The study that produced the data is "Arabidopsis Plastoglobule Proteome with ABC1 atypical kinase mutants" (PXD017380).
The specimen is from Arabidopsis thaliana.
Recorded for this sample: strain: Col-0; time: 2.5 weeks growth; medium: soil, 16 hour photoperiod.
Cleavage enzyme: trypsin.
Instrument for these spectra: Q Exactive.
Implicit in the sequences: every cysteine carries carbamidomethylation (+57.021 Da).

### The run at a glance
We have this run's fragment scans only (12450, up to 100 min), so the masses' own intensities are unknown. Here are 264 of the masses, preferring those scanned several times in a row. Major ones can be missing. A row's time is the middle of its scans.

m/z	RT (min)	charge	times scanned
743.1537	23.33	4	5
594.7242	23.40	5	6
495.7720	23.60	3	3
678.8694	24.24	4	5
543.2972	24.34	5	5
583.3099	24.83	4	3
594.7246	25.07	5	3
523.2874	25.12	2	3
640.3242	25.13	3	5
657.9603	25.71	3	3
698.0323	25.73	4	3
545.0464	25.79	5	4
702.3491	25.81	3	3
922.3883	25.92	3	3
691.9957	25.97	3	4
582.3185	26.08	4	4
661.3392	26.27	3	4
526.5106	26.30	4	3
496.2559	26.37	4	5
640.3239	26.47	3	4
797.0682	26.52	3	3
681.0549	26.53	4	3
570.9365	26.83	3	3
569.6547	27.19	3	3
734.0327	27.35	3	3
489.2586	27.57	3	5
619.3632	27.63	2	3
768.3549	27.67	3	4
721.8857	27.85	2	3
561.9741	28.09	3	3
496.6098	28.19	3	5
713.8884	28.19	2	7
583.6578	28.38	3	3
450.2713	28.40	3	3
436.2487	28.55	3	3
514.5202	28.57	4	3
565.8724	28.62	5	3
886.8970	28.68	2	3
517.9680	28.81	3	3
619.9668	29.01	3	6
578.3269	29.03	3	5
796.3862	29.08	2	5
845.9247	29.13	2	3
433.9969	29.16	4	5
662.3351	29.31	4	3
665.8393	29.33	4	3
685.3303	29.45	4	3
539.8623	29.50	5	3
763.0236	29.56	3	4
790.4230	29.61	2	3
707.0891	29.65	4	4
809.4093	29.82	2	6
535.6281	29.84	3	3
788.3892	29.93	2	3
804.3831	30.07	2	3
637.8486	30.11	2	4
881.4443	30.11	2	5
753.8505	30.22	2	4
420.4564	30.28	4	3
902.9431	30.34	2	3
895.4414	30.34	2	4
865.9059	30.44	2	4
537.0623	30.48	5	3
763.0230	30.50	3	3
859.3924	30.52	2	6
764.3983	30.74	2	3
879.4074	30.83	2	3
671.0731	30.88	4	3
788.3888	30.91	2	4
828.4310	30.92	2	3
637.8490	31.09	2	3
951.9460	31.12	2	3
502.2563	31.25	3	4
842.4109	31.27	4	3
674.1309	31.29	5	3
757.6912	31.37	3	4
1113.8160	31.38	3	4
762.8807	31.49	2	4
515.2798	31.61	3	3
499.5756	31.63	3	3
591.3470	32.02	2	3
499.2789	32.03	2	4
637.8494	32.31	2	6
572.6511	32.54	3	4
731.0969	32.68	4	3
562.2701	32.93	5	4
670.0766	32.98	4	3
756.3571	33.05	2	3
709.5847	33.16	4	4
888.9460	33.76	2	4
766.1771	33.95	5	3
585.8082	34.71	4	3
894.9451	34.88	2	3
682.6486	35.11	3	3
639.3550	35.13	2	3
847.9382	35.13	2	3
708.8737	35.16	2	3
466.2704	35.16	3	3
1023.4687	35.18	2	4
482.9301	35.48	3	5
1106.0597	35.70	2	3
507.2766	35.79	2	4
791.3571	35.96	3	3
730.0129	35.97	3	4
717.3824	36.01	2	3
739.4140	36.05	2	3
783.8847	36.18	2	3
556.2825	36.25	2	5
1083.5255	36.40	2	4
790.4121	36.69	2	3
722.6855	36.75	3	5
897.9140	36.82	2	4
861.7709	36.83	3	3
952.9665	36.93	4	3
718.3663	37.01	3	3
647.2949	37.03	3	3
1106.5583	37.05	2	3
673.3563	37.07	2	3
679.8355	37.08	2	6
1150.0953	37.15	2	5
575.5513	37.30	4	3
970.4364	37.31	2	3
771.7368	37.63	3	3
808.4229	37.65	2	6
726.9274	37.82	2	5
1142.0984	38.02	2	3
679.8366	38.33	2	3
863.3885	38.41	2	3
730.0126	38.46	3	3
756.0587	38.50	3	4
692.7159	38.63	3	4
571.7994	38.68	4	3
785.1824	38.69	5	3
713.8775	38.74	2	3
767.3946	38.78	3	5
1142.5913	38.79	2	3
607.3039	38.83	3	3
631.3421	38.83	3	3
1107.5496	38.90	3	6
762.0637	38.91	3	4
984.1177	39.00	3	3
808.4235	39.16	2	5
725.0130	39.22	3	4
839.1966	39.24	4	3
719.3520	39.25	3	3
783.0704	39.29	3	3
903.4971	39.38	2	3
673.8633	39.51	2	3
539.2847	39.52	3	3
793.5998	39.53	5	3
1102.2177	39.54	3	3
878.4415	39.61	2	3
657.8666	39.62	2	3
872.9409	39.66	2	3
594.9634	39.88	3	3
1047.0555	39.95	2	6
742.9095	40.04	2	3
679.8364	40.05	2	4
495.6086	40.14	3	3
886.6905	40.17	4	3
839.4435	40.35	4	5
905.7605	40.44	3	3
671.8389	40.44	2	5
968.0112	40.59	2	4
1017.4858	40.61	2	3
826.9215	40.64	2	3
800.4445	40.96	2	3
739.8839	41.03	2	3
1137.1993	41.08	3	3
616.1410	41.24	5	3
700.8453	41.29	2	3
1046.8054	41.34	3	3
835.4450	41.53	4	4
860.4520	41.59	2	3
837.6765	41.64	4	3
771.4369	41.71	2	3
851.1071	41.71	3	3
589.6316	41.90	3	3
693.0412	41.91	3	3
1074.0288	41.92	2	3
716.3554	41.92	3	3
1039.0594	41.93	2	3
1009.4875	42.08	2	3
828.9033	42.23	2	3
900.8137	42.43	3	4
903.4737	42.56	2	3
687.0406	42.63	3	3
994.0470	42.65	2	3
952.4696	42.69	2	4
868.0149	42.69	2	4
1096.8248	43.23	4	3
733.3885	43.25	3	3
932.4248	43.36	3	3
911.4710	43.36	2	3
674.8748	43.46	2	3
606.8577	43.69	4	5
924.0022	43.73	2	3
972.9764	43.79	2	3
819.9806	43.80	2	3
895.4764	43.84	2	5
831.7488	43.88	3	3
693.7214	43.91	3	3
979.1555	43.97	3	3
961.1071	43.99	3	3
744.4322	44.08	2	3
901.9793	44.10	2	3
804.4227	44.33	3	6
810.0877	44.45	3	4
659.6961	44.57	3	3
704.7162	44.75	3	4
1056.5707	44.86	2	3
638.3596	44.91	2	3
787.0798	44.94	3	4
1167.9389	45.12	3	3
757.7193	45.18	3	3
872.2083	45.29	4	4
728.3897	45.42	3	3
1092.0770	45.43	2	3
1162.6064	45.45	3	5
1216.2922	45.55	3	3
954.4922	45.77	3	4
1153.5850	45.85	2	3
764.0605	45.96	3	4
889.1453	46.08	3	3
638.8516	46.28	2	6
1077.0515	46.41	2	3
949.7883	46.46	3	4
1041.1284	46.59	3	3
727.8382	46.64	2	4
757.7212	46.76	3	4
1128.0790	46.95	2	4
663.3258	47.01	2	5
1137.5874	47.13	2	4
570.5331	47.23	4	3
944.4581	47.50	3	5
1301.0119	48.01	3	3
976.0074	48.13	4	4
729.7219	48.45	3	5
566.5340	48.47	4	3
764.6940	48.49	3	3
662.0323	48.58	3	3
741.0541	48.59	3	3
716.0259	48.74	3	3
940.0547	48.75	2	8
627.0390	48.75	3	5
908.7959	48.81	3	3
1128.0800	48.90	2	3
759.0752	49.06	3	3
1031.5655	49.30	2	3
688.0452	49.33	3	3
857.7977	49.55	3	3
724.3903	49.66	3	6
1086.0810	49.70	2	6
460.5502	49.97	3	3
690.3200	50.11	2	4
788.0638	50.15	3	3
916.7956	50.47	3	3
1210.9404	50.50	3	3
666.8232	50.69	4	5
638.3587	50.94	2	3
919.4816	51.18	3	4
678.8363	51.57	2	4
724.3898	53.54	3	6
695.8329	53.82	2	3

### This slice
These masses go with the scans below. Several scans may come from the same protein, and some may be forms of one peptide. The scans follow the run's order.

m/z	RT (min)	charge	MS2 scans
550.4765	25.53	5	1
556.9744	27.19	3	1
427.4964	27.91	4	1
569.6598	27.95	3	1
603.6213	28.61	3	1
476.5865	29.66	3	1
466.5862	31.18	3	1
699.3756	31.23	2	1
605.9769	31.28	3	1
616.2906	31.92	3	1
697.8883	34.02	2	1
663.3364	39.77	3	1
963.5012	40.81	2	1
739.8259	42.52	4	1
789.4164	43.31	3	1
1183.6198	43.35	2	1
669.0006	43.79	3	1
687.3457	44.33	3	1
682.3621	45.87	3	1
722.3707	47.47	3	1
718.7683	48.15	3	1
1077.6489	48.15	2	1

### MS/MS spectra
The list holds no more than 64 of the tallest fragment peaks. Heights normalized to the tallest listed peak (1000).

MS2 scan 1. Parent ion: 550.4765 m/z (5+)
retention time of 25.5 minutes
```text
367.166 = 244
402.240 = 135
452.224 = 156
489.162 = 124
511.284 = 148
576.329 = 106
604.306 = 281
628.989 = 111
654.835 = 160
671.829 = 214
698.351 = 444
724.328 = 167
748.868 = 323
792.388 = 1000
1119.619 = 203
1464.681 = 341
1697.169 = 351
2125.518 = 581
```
Fragment annotation:
- 511.284: y8^2
- 604.306: y10^2
- 654.835: y11^2
- 698.351: y12^2
- 748.868: y13^2
- 792.388: y14^2
Suggested sequence: QLTPPGDQQTVSTSTGEITHHEEKK (0.90)
Protein: Starch synthase 1, chloroplastic/amyloplastic (SS1, Q9FNF2)

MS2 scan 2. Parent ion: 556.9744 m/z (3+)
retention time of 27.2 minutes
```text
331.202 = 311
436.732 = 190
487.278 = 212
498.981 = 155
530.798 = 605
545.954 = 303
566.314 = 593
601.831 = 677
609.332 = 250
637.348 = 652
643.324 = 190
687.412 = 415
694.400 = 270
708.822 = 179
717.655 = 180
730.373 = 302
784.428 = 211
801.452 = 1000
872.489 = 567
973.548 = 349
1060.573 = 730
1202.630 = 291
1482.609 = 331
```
Fragment annotation:
- 331.202: y3
- 687.412: y6
- 801.452: y7
- 872.489: y8
- 973.548: y9
- 487.278: y9^2
- 1060.573: y10
- 530.798: y10^2
- 566.314: y11^2
- 1202.630: y12
- 601.831: y12^2
- 637.348: y13^2
- 609.332: b7
- 784.428: y7-NH3
Suggested sequence: NPALAAASTANSIRPSK (0.99)
Protein: hypothetical protein (AXX17_At1g07700, A0A178W5B6)

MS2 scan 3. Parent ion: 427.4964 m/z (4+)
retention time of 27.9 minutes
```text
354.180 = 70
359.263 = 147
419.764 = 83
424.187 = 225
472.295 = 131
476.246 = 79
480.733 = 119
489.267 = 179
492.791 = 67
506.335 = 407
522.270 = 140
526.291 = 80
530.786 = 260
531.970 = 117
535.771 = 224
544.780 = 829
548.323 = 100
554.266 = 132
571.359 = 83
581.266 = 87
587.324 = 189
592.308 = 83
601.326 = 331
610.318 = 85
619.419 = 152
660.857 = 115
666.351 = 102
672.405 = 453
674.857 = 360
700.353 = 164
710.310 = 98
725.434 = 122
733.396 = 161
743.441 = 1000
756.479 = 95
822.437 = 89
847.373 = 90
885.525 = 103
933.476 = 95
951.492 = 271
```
Fragment annotation:
- 359.263: y3
- 506.335: y4
- 619.419: y5
- 756.479: y6
- 885.525: y7
- 733.396: y12^2
- 489.267: y12^3
- 531.970: y13^3
- 951.492: b8
- 476.246: b8^2
- 544.780: b9^2
- 601.326: b10^2
- 674.857: b11^2
- 933.476: b8-H2O
- 535.771: b9-H2O^2
Suggested sequence: LKHESQVEHIFLVK (0.99)
Protein: Dolichyl-diphosphooligosaccharide--protein glycosyltransferase subunit 2 (RPN2, Q93Z16)

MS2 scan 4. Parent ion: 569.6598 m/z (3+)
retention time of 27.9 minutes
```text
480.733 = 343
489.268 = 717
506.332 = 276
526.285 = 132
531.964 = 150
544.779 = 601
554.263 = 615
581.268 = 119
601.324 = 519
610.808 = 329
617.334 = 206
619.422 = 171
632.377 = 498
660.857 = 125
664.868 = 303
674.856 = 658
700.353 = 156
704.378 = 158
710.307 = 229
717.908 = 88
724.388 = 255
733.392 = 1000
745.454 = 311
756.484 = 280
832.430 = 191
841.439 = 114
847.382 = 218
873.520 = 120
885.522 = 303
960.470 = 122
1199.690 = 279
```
Same neutral mass as scan 3, at another charge and at about the same time. Shared peaks include scan 3's b11^2, y4, y5, y6, y7, y12^2, y12^3 and y13^3.
Fragment annotation:
- 506.332: y4
- 619.422: y5
- 756.484: y6
- 885.522: y7
- 1199.690: y10
- 664.868: y11^2
- 733.392: y12^2
- 489.268: y12^3
- 531.964: y13^3
- 544.779: b9^2
- 601.324: b10^2
- 674.856: b11^2
- 724.388: y12-H2O^2
Suggested sequence: LKHESQVEHIFLVK (0.99)
Protein: Dolichyl-diphosphooligosaccharide--protein glycosyltransferase subunit 2 (RPN2, Q93Z16)

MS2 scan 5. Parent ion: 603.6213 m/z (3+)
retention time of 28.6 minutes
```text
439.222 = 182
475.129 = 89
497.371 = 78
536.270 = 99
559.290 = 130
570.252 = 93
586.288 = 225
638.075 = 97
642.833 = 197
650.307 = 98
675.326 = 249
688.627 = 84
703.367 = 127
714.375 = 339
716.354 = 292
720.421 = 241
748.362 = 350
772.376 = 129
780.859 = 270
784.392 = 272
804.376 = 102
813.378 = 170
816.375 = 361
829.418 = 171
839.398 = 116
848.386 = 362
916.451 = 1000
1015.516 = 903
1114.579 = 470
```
Fragment annotation:
- 439.222: y3
- 586.288: y4
- 714.375: y5
- 829.418: y6
- 916.451: y7
- 1015.516: y8
- 1114.579: y9
- 848.386: y14^2
Suggested sequence: LAEM[Oxidation]SM[Oxidation]VVSDKFYEK (0.99)
Protein: Uncharacterized protein (C24_LOCUS12690, A0A5S9XDM1)

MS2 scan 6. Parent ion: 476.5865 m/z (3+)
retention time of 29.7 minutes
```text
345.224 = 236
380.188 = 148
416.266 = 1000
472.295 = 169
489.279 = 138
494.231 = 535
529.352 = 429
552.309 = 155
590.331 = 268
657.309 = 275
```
Fragment annotation:
- 345.224: y3
- 416.266: y4
- 529.352: y5
- 380.188: b3
- 494.231: b4
- 657.309: b5
Suggested sequence: HELNYNQIALGR (0.99)
Protein: NAD(P)H-quinone oxidoreductase subunit I, chloroplastic (ndhI, P56755)

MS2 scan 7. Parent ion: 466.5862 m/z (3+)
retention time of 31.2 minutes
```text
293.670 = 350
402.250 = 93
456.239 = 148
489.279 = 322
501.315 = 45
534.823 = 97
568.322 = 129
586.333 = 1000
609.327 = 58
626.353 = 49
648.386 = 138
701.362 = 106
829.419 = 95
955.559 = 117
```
Fragment annotation:
- 402.250: y3
- 489.279: y4
- 586.333: y5
- 293.670: y5^2
- 701.362: y6
- 829.419: y8
- 626.353: b6
- 568.322: y5-H2O
- 609.327: b6-NH3
Suggested sequence: VLENLGADPSNIR (0.99)
Protein: Chaperone protein ClpC1, chloroplastic (CLPC1, Q9FI56) (or a close relative)

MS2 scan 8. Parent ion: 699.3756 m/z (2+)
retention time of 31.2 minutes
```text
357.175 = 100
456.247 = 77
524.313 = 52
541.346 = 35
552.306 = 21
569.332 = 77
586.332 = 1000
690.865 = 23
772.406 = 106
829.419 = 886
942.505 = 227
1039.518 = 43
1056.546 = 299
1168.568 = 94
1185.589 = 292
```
Fragment annotation:
- 586.332: y5
- 829.419: y8
- 942.505: y9
- 1056.546: y10
- 1185.589: y11
- 456.247: b4
- 569.332: b5
- 1039.518: y10-NH3
- 1168.568: y11-NH3
- 552.306: b5-NH3
- 690.865: precursor-NH3^2
Suggested sequence: VLENLGADPSNIR (0.99)
Protein: Chaperone protein ClpC1, chloroplastic (CLPC1, Q9FI56) (or a close relative)

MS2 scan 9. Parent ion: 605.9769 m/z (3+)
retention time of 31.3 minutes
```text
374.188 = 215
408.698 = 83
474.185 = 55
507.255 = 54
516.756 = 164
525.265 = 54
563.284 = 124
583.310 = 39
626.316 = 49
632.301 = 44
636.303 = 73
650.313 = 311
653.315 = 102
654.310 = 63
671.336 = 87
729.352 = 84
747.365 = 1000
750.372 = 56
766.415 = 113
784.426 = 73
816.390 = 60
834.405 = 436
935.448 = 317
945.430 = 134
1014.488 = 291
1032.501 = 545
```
Fragment annotation:
- 563.284: y5
- 650.313: y6
- 747.365: y7
- 374.188: y7^2
- 834.405: y8
- 935.448: y9
- 1032.501: y10
- 516.756: y10^2
- 525.265: y16^3
- 671.336: b7
- 784.426: b8
- 632.301: y6-H2O
- 729.352: y7-H2O
- 816.390: y8-H2O
- 408.698: y8-H2O^2
- 1014.488: y10-H2O
- 654.310: b7-NH3
- 766.415: b8-H2O
- 474.185: int. PSSSD
Suggested sequence: LETNGVGLPTSPSSSDVR (0.90)
Protein: hypothetical protein (AT9943_LOCUS14067, A0A7G2ESL0)

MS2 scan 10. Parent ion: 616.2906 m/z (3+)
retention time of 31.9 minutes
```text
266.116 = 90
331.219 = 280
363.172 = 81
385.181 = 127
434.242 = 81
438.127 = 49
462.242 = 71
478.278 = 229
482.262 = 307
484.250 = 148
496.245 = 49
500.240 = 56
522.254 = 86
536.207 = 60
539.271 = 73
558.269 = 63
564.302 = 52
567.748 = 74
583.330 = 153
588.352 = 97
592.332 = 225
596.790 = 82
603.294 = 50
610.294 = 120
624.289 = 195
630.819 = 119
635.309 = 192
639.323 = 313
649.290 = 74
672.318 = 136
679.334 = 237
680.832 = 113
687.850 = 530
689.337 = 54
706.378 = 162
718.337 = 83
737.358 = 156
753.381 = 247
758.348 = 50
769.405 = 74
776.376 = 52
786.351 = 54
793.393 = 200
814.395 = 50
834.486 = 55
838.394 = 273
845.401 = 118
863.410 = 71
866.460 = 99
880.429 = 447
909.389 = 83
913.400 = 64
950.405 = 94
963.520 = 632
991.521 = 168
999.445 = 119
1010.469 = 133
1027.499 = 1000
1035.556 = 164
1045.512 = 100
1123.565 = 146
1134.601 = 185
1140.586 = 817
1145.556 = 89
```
Fragment annotation:
- 478.278: y4
- 793.393: y7
- 880.429: y8
- 1027.499: y9
- 1140.586: y10
- 639.323: y11^2
- 687.850: y12^2
- 838.394: y15^2
- 689.337: y6-NH3
- 776.376: y7-NH3
- 863.410: y8-NH3
- 1010.469: y9-NH3
- 1123.565: y10-NH3
- 630.819: y11-NH3^2
- 679.334: y12-NH3^2
- 950.405: b9-NH3
Suggested sequence: GNGEDPHLFSSNNFVGR (0.99)
Protein: Lupeol synthase 1 (LUP1, Q9C5M3)

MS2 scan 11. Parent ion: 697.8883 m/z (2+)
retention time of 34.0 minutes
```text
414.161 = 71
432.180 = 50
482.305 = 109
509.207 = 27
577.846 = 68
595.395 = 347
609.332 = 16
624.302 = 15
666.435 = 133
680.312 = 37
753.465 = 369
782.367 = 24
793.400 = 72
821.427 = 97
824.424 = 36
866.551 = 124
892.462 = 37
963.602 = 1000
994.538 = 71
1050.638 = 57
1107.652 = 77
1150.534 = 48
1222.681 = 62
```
Fragment annotation:
- 595.395: y5
- 666.435: y6
- 753.465: y7
- 866.551: y8
- 963.602: y9
- 482.305: y9^2
- 1050.638: y10
- 1107.652: y11
- 1222.681: y12
- 432.180: b5
- 414.161: b5-H2O
- 624.302: b7-H2O
- 782.367: b9-H2O
Suggested sequence: ATDGSPLSAPPLIR (0.99)
Protein: Isoamylase 3, chloroplastic (ISA3, Q9M0S5)

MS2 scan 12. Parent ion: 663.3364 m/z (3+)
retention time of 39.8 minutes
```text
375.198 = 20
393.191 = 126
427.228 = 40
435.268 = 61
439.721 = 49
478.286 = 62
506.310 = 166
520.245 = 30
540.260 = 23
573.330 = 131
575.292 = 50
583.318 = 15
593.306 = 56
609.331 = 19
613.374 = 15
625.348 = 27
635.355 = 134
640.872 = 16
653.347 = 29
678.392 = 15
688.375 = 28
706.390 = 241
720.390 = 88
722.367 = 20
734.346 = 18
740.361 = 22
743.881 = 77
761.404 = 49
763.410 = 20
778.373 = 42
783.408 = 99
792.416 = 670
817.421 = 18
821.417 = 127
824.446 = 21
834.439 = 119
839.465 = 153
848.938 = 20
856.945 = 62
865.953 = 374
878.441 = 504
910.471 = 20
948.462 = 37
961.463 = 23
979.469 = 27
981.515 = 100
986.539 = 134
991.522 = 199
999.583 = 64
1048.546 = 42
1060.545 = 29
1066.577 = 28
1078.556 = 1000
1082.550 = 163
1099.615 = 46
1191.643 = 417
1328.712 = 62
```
Fragment annotation:
- 435.268: y3
- 506.310: y4
- 635.355: y5
- 706.390: y6
- 821.417: y7
- 878.441: y8
- 439.721: y8^2
- 991.522: y9
- 1078.556: y10
- 1191.643: y11
- 1328.712: y12
- 743.881: y14^2
- 792.416: y15^2
- 865.953: y16^2
- 688.375: y6-H2O
- 1060.545: y10-H2O
- 783.408: y15-H2O^2
- 856.945: y16-H2O^2
- 979.469: b9-H2O
- 575.292: b11-H2O^2
- 393.191: int. PGTH
- 593.306: int. PGTHIS
Suggested sequence: EQFPGTHISLGDAEAIFR (0.99)
Protein: Dolichyl-diphosphooligosaccharide--protein glycosyltransferase subunit 2 (RPN2, Q93Z16)

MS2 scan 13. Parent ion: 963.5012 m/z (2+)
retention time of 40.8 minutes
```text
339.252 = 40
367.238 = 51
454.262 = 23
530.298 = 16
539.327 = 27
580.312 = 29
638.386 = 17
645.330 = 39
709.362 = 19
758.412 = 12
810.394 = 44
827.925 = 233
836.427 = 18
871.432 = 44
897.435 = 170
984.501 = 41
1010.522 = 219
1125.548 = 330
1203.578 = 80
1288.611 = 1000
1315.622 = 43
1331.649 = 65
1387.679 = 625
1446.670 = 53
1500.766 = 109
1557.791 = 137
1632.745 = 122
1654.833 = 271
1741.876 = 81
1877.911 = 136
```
Fragment annotation:
- 580.312: y4
- 709.362: y5
- 810.394: y6
- 897.435: y7
- 1010.522: y8
- 1125.548: y9
- 1288.611: y10
- 1387.679: y11
- 1500.766: y12
- 1557.791: y13
- 1654.833: y14
- 827.925: y14^2
- 1741.876: y15
- 871.432: y15^2
- 539.327: b6
- 638.386: b7
- 367.238: int. PGLV
- 530.298: int. PGLVY
- 645.330: int. PGLVYD
Suggested sequence: ALSPGLVYDISTEEYIR (0.99)
Protein: Subtilisin-like protease SBT1.8 (SBT1.8, Q9ZUF6)

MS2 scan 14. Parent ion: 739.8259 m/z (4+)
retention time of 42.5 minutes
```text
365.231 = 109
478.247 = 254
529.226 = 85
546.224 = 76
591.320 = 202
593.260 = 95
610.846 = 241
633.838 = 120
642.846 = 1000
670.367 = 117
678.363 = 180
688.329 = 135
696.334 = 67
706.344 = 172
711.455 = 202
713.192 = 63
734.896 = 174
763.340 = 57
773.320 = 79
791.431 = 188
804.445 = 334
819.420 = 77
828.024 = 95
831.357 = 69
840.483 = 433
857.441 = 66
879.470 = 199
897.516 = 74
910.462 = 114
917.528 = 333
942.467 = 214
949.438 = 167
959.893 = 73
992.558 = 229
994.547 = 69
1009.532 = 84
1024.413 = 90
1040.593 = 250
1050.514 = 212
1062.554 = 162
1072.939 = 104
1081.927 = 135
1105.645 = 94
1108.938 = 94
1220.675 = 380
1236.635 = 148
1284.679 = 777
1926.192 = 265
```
Fragment annotation: no ion series assigned
Suggested sequence: no reliable match

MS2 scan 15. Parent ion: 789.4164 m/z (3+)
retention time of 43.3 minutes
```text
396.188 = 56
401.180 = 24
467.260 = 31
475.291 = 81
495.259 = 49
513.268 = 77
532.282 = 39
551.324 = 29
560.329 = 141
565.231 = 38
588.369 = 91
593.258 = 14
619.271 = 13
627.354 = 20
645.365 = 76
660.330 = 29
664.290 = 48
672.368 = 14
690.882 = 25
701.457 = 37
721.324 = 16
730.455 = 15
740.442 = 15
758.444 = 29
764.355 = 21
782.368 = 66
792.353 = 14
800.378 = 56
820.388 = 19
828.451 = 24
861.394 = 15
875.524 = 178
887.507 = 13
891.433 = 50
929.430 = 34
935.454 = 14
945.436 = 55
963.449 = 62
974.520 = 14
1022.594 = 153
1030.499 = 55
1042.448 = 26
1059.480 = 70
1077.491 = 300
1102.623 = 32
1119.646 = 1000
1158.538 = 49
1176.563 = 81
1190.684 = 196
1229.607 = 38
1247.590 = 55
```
Fragment annotation:
- 475.291: y4
- 588.369: y5
- 701.457: y6
- 875.524: y8
- 1022.594: y9
- 1119.646: y10
- 560.329: y10^2
- 1190.684: y11
- 513.268: b6
- 800.378: b9
- 963.449: b10
- 1077.491: b11
- 1176.563: b12
- 1247.590: b13
- 1102.623: y10-NH3
- 551.324: y10-H2O^2
- 396.188: b5-H2O
- 495.259: b6-H2O
- 782.368: b9-H2O
- 945.436: b10-H2O
- 1059.480: b11-H2O
- 1158.538: b12-H2O
- 1229.607: b13-H2O
- 935.454: a10
- 532.282: int. PFSSI
- 645.365: int. PFSSIL
Suggested sequence: EGVAGVADTYNVAPFSSILLQSK (0.99)
Protein: Isoamylase 3, chloroplastic (ISA3, Q9M0S5)

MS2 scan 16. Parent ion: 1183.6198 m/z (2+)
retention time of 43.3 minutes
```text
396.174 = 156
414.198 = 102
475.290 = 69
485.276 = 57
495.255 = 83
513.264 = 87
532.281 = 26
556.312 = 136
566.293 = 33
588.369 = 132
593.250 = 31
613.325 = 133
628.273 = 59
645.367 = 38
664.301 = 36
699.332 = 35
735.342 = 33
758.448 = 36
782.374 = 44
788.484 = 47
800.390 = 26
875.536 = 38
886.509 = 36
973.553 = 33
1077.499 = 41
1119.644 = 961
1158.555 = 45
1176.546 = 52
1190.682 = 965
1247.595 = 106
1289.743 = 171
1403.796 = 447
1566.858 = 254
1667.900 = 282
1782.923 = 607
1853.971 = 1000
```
The same neutral mass as scan 15, in a different charge state and at about the same time. The peaks in common include that scan's b11, b12, b13, y4, y5, y8, y10 and y11.
Fragment annotation:
- 475.290: y4
- 588.369: y5
- 788.484: y7
- 875.536: y8
- 1119.644: y10
- 1190.682: y11
- 1289.743: y12
- 645.367: y12^2
- 1403.796: y13
- 1566.858: y14
- 1667.900: y15
- 1782.923: y16
- 1853.971: y17
- 414.198: b5
- 513.264: b6
- 699.332: b8
- 800.390: b9
- 1077.499: b11
- 1176.546: b12
- 1247.595: b13
- 495.255: b6-H2O
- 566.293: b7-H2O
- 782.374: b9-H2O
- 1158.555: b12-H2O
- 485.276: a6
- 532.281: int. PFSSI
Suggested sequence: EGVAGVADTYNVAPFSSILLQSK (0.99)
Protein: Isoamylase 3, chloroplastic (ISA3, Q9M0S5)

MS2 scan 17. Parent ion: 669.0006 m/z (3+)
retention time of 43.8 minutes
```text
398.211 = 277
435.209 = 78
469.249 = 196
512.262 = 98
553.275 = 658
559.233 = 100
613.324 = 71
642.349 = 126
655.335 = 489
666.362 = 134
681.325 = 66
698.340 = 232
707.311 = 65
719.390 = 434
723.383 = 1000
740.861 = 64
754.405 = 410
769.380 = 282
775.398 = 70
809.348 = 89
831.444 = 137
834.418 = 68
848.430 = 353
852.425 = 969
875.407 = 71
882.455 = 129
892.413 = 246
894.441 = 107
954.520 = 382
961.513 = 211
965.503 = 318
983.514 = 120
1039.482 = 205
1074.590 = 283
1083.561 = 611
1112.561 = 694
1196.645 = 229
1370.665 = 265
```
Fragment annotation: no ion series assigned
Suggested sequence: none found

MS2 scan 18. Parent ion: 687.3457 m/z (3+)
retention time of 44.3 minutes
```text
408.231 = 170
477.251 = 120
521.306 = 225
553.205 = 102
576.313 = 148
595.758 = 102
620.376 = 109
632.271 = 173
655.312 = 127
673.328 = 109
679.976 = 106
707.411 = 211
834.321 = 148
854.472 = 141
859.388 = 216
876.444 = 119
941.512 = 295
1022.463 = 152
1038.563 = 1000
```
Fragment annotation:
- 408.231: y4
- 521.306: y5
- 620.376: y6
- 707.411: y7
- 854.472: y8
- 941.512: y9
- 1038.563: y10
- 632.271: b6
- 859.388: b8
- 1022.463: b9
- 673.328: int. PGQLNY
Suggested sequence: FSDPGQLNYPSFSVLFGGK (0.99)
Protein: Subtilisin-like protease SBT1.8 (SBT1.8, Q9ZUF6)

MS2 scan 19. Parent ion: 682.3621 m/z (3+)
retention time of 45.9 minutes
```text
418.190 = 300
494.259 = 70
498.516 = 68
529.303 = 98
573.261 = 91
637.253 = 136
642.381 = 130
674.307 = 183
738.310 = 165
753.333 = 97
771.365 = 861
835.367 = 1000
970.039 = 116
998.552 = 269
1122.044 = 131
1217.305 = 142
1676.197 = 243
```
Fragment annotation:
- 637.253: y5
- 738.310: y6
- 835.367: y7
- 418.190: y7^2
- 529.303: b5
- 642.381: b6
- 998.552: b10
- 674.307: y6-CH4SO
- 771.365: y7-CH4SO
- 573.261: y10-NH3^2
Suggested sequence: STLLNLLAGDLVPTEGEM[Oxidation]R (0.90)
Protein: ABC transporter F family member 4 (ABCF4, Q9M1H3)

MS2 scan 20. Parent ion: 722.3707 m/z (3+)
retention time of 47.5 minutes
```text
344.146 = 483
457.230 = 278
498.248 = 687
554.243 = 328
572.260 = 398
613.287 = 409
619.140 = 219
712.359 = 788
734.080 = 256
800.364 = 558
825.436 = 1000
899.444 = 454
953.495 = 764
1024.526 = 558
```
Fragment annotation:
- 498.248: y4
- 613.287: y5
- 712.359: y6
- 825.436: y7
- 953.495: y8
- 1024.526: y9
- 344.146: b3
- 572.260: b5
- 800.364: b7
- 899.444: b8
- 554.243: b5-H2O
- 457.230: int. DEVL
Suggested sequence: EVDEVLDVLEAQIVDTSYK (0.99)
Protein: WPP domain-interacting tail-anchored protein 2 (WIT2, A8MQR0)

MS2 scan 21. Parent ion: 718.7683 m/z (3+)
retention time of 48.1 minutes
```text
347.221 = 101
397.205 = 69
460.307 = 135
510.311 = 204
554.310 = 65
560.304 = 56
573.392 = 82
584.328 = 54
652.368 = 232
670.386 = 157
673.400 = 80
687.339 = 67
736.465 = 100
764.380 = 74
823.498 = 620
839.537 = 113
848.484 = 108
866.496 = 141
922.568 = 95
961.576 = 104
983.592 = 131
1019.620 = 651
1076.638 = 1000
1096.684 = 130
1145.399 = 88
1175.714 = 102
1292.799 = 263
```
Fragment annotation:
- 460.307: y4
- 573.392: y5
- 736.465: y6
- 823.498: y7
- 922.568: y8
- 1019.620: y9
- 510.311: y9^2
- 1076.638: y10
- 1175.714: y11
- 670.386: b7
- 866.496: b9
- 652.368: b7-H2O
- 848.484: b9-H2O
- 961.576: b10-H2O
- 673.400: int. PVSYLL
Suggested sequence: ALGVETVPVLVGPVSYLLLSK (0.99)
Protein: 5-methyltetrahydropteroyltriglutamate--homocysteine methyltransferase 2 (MS2, Q9SRV5)

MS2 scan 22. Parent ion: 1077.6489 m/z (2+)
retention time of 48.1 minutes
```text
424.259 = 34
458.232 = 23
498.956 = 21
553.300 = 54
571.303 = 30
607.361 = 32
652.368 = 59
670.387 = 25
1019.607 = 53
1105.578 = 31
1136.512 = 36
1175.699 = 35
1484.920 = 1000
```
The same neutral mass as scan 21, at another charge and at about the same time. Recurring here: that scan's b7, y9 and y11.
Fragment annotation:
- 1019.607: y9
- 1175.699: y11
- 1484.920: y14
- 571.303: b6
- 670.387: b7
- 553.300: b6-H2O
- 652.368: b7-H2O
Suggested sequence: ALGVETVPVLVGPVSYLLLSK (0.60)
Protein: 5-methyltetrahydropteroyltriglutamate--homocysteine methyltransferase 2 (MS2, Q9SRV5), if the peptide is right

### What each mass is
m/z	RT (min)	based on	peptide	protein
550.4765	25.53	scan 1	QLTPPGDQQTVSTSTGEITHHEEKK	SS1
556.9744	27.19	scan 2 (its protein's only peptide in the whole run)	NPALAAASTANSIRPSK	hypothetical protein (A0A178W5B6) (rests on one peptide)
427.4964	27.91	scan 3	LKHESQVEHIFLVK	RPN2
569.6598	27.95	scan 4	LKHESQVEHIFLVK	RPN2
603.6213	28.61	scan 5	LAEM[Oxidation]SM[Oxidation]VVSDKFYEK	Uncharacterized protein (A0A5S9XDM1)
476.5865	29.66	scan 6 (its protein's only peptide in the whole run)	HELNYNQIALGR	ndhI (rests on one peptide)
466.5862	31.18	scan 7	VLENLGADPSNIR	CLPC1 (or a close relative)
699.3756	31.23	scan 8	VLENLGADPSNIR	CLPC1 (or a close relative)
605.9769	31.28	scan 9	LETNGVGLPTSPSSSDVR	hypothetical protein (A0A7G2ESL0)
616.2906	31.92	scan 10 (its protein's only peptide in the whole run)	GNGEDPHLFSSNNFVGR	LUP1 (rests on one peptide)
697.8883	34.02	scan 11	ATDGSPLSAPPLIR	ISA3
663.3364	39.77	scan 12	EQFPGTHISLGDAEAIFR	RPN2
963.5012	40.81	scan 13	ALSPGLVYDISTEEYIR	SBT1.8
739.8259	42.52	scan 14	unknown	-
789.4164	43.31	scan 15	EGVAGVADTYNVAPFSSILLQSK	ISA3
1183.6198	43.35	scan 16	EGVAGVADTYNVAPFSSILLQSK	ISA3
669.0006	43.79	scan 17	unknown	-
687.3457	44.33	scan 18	FSDPGQLNYPSFSVLFGGK	SBT1.8
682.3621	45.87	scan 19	STLLNLLAGDLVPTEGEM[Oxidation]R	ABCF4
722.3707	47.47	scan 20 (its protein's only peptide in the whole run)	EVDEVLDVLEAQIVDTSYK	WIT2 (rests on one peptide)
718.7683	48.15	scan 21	ALGVETVPVLVGPVSYLLLSK	MS2
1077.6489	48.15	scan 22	ALGVETVPVLVGPVSYLLLSK (uncertain)	MS2, if the peptide is right

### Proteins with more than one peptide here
- Scans 3, 4 and 12: 2 peptides of Dolichyl-diphosphooligosaccharide--protein glycosyltransferase subunit 2 (RPN2, Q93Z16). These scans cover residues 144-161 and 487-500 of its 691 residues.
- Scans 11, 15 and 16: 2 peptides of Isoamylase 3, chloroplastic (ISA3, Q9M0S5). These scans cover residues 436-449 and 742-764 of its 764 residues.
- Scans 13 and 18: 2 peptides of Subtilisin-like protease SBT1.8 (SBT1.8, Q9ZUF6). These scans cover residues 603-619 and 646-664 of its 754 residues.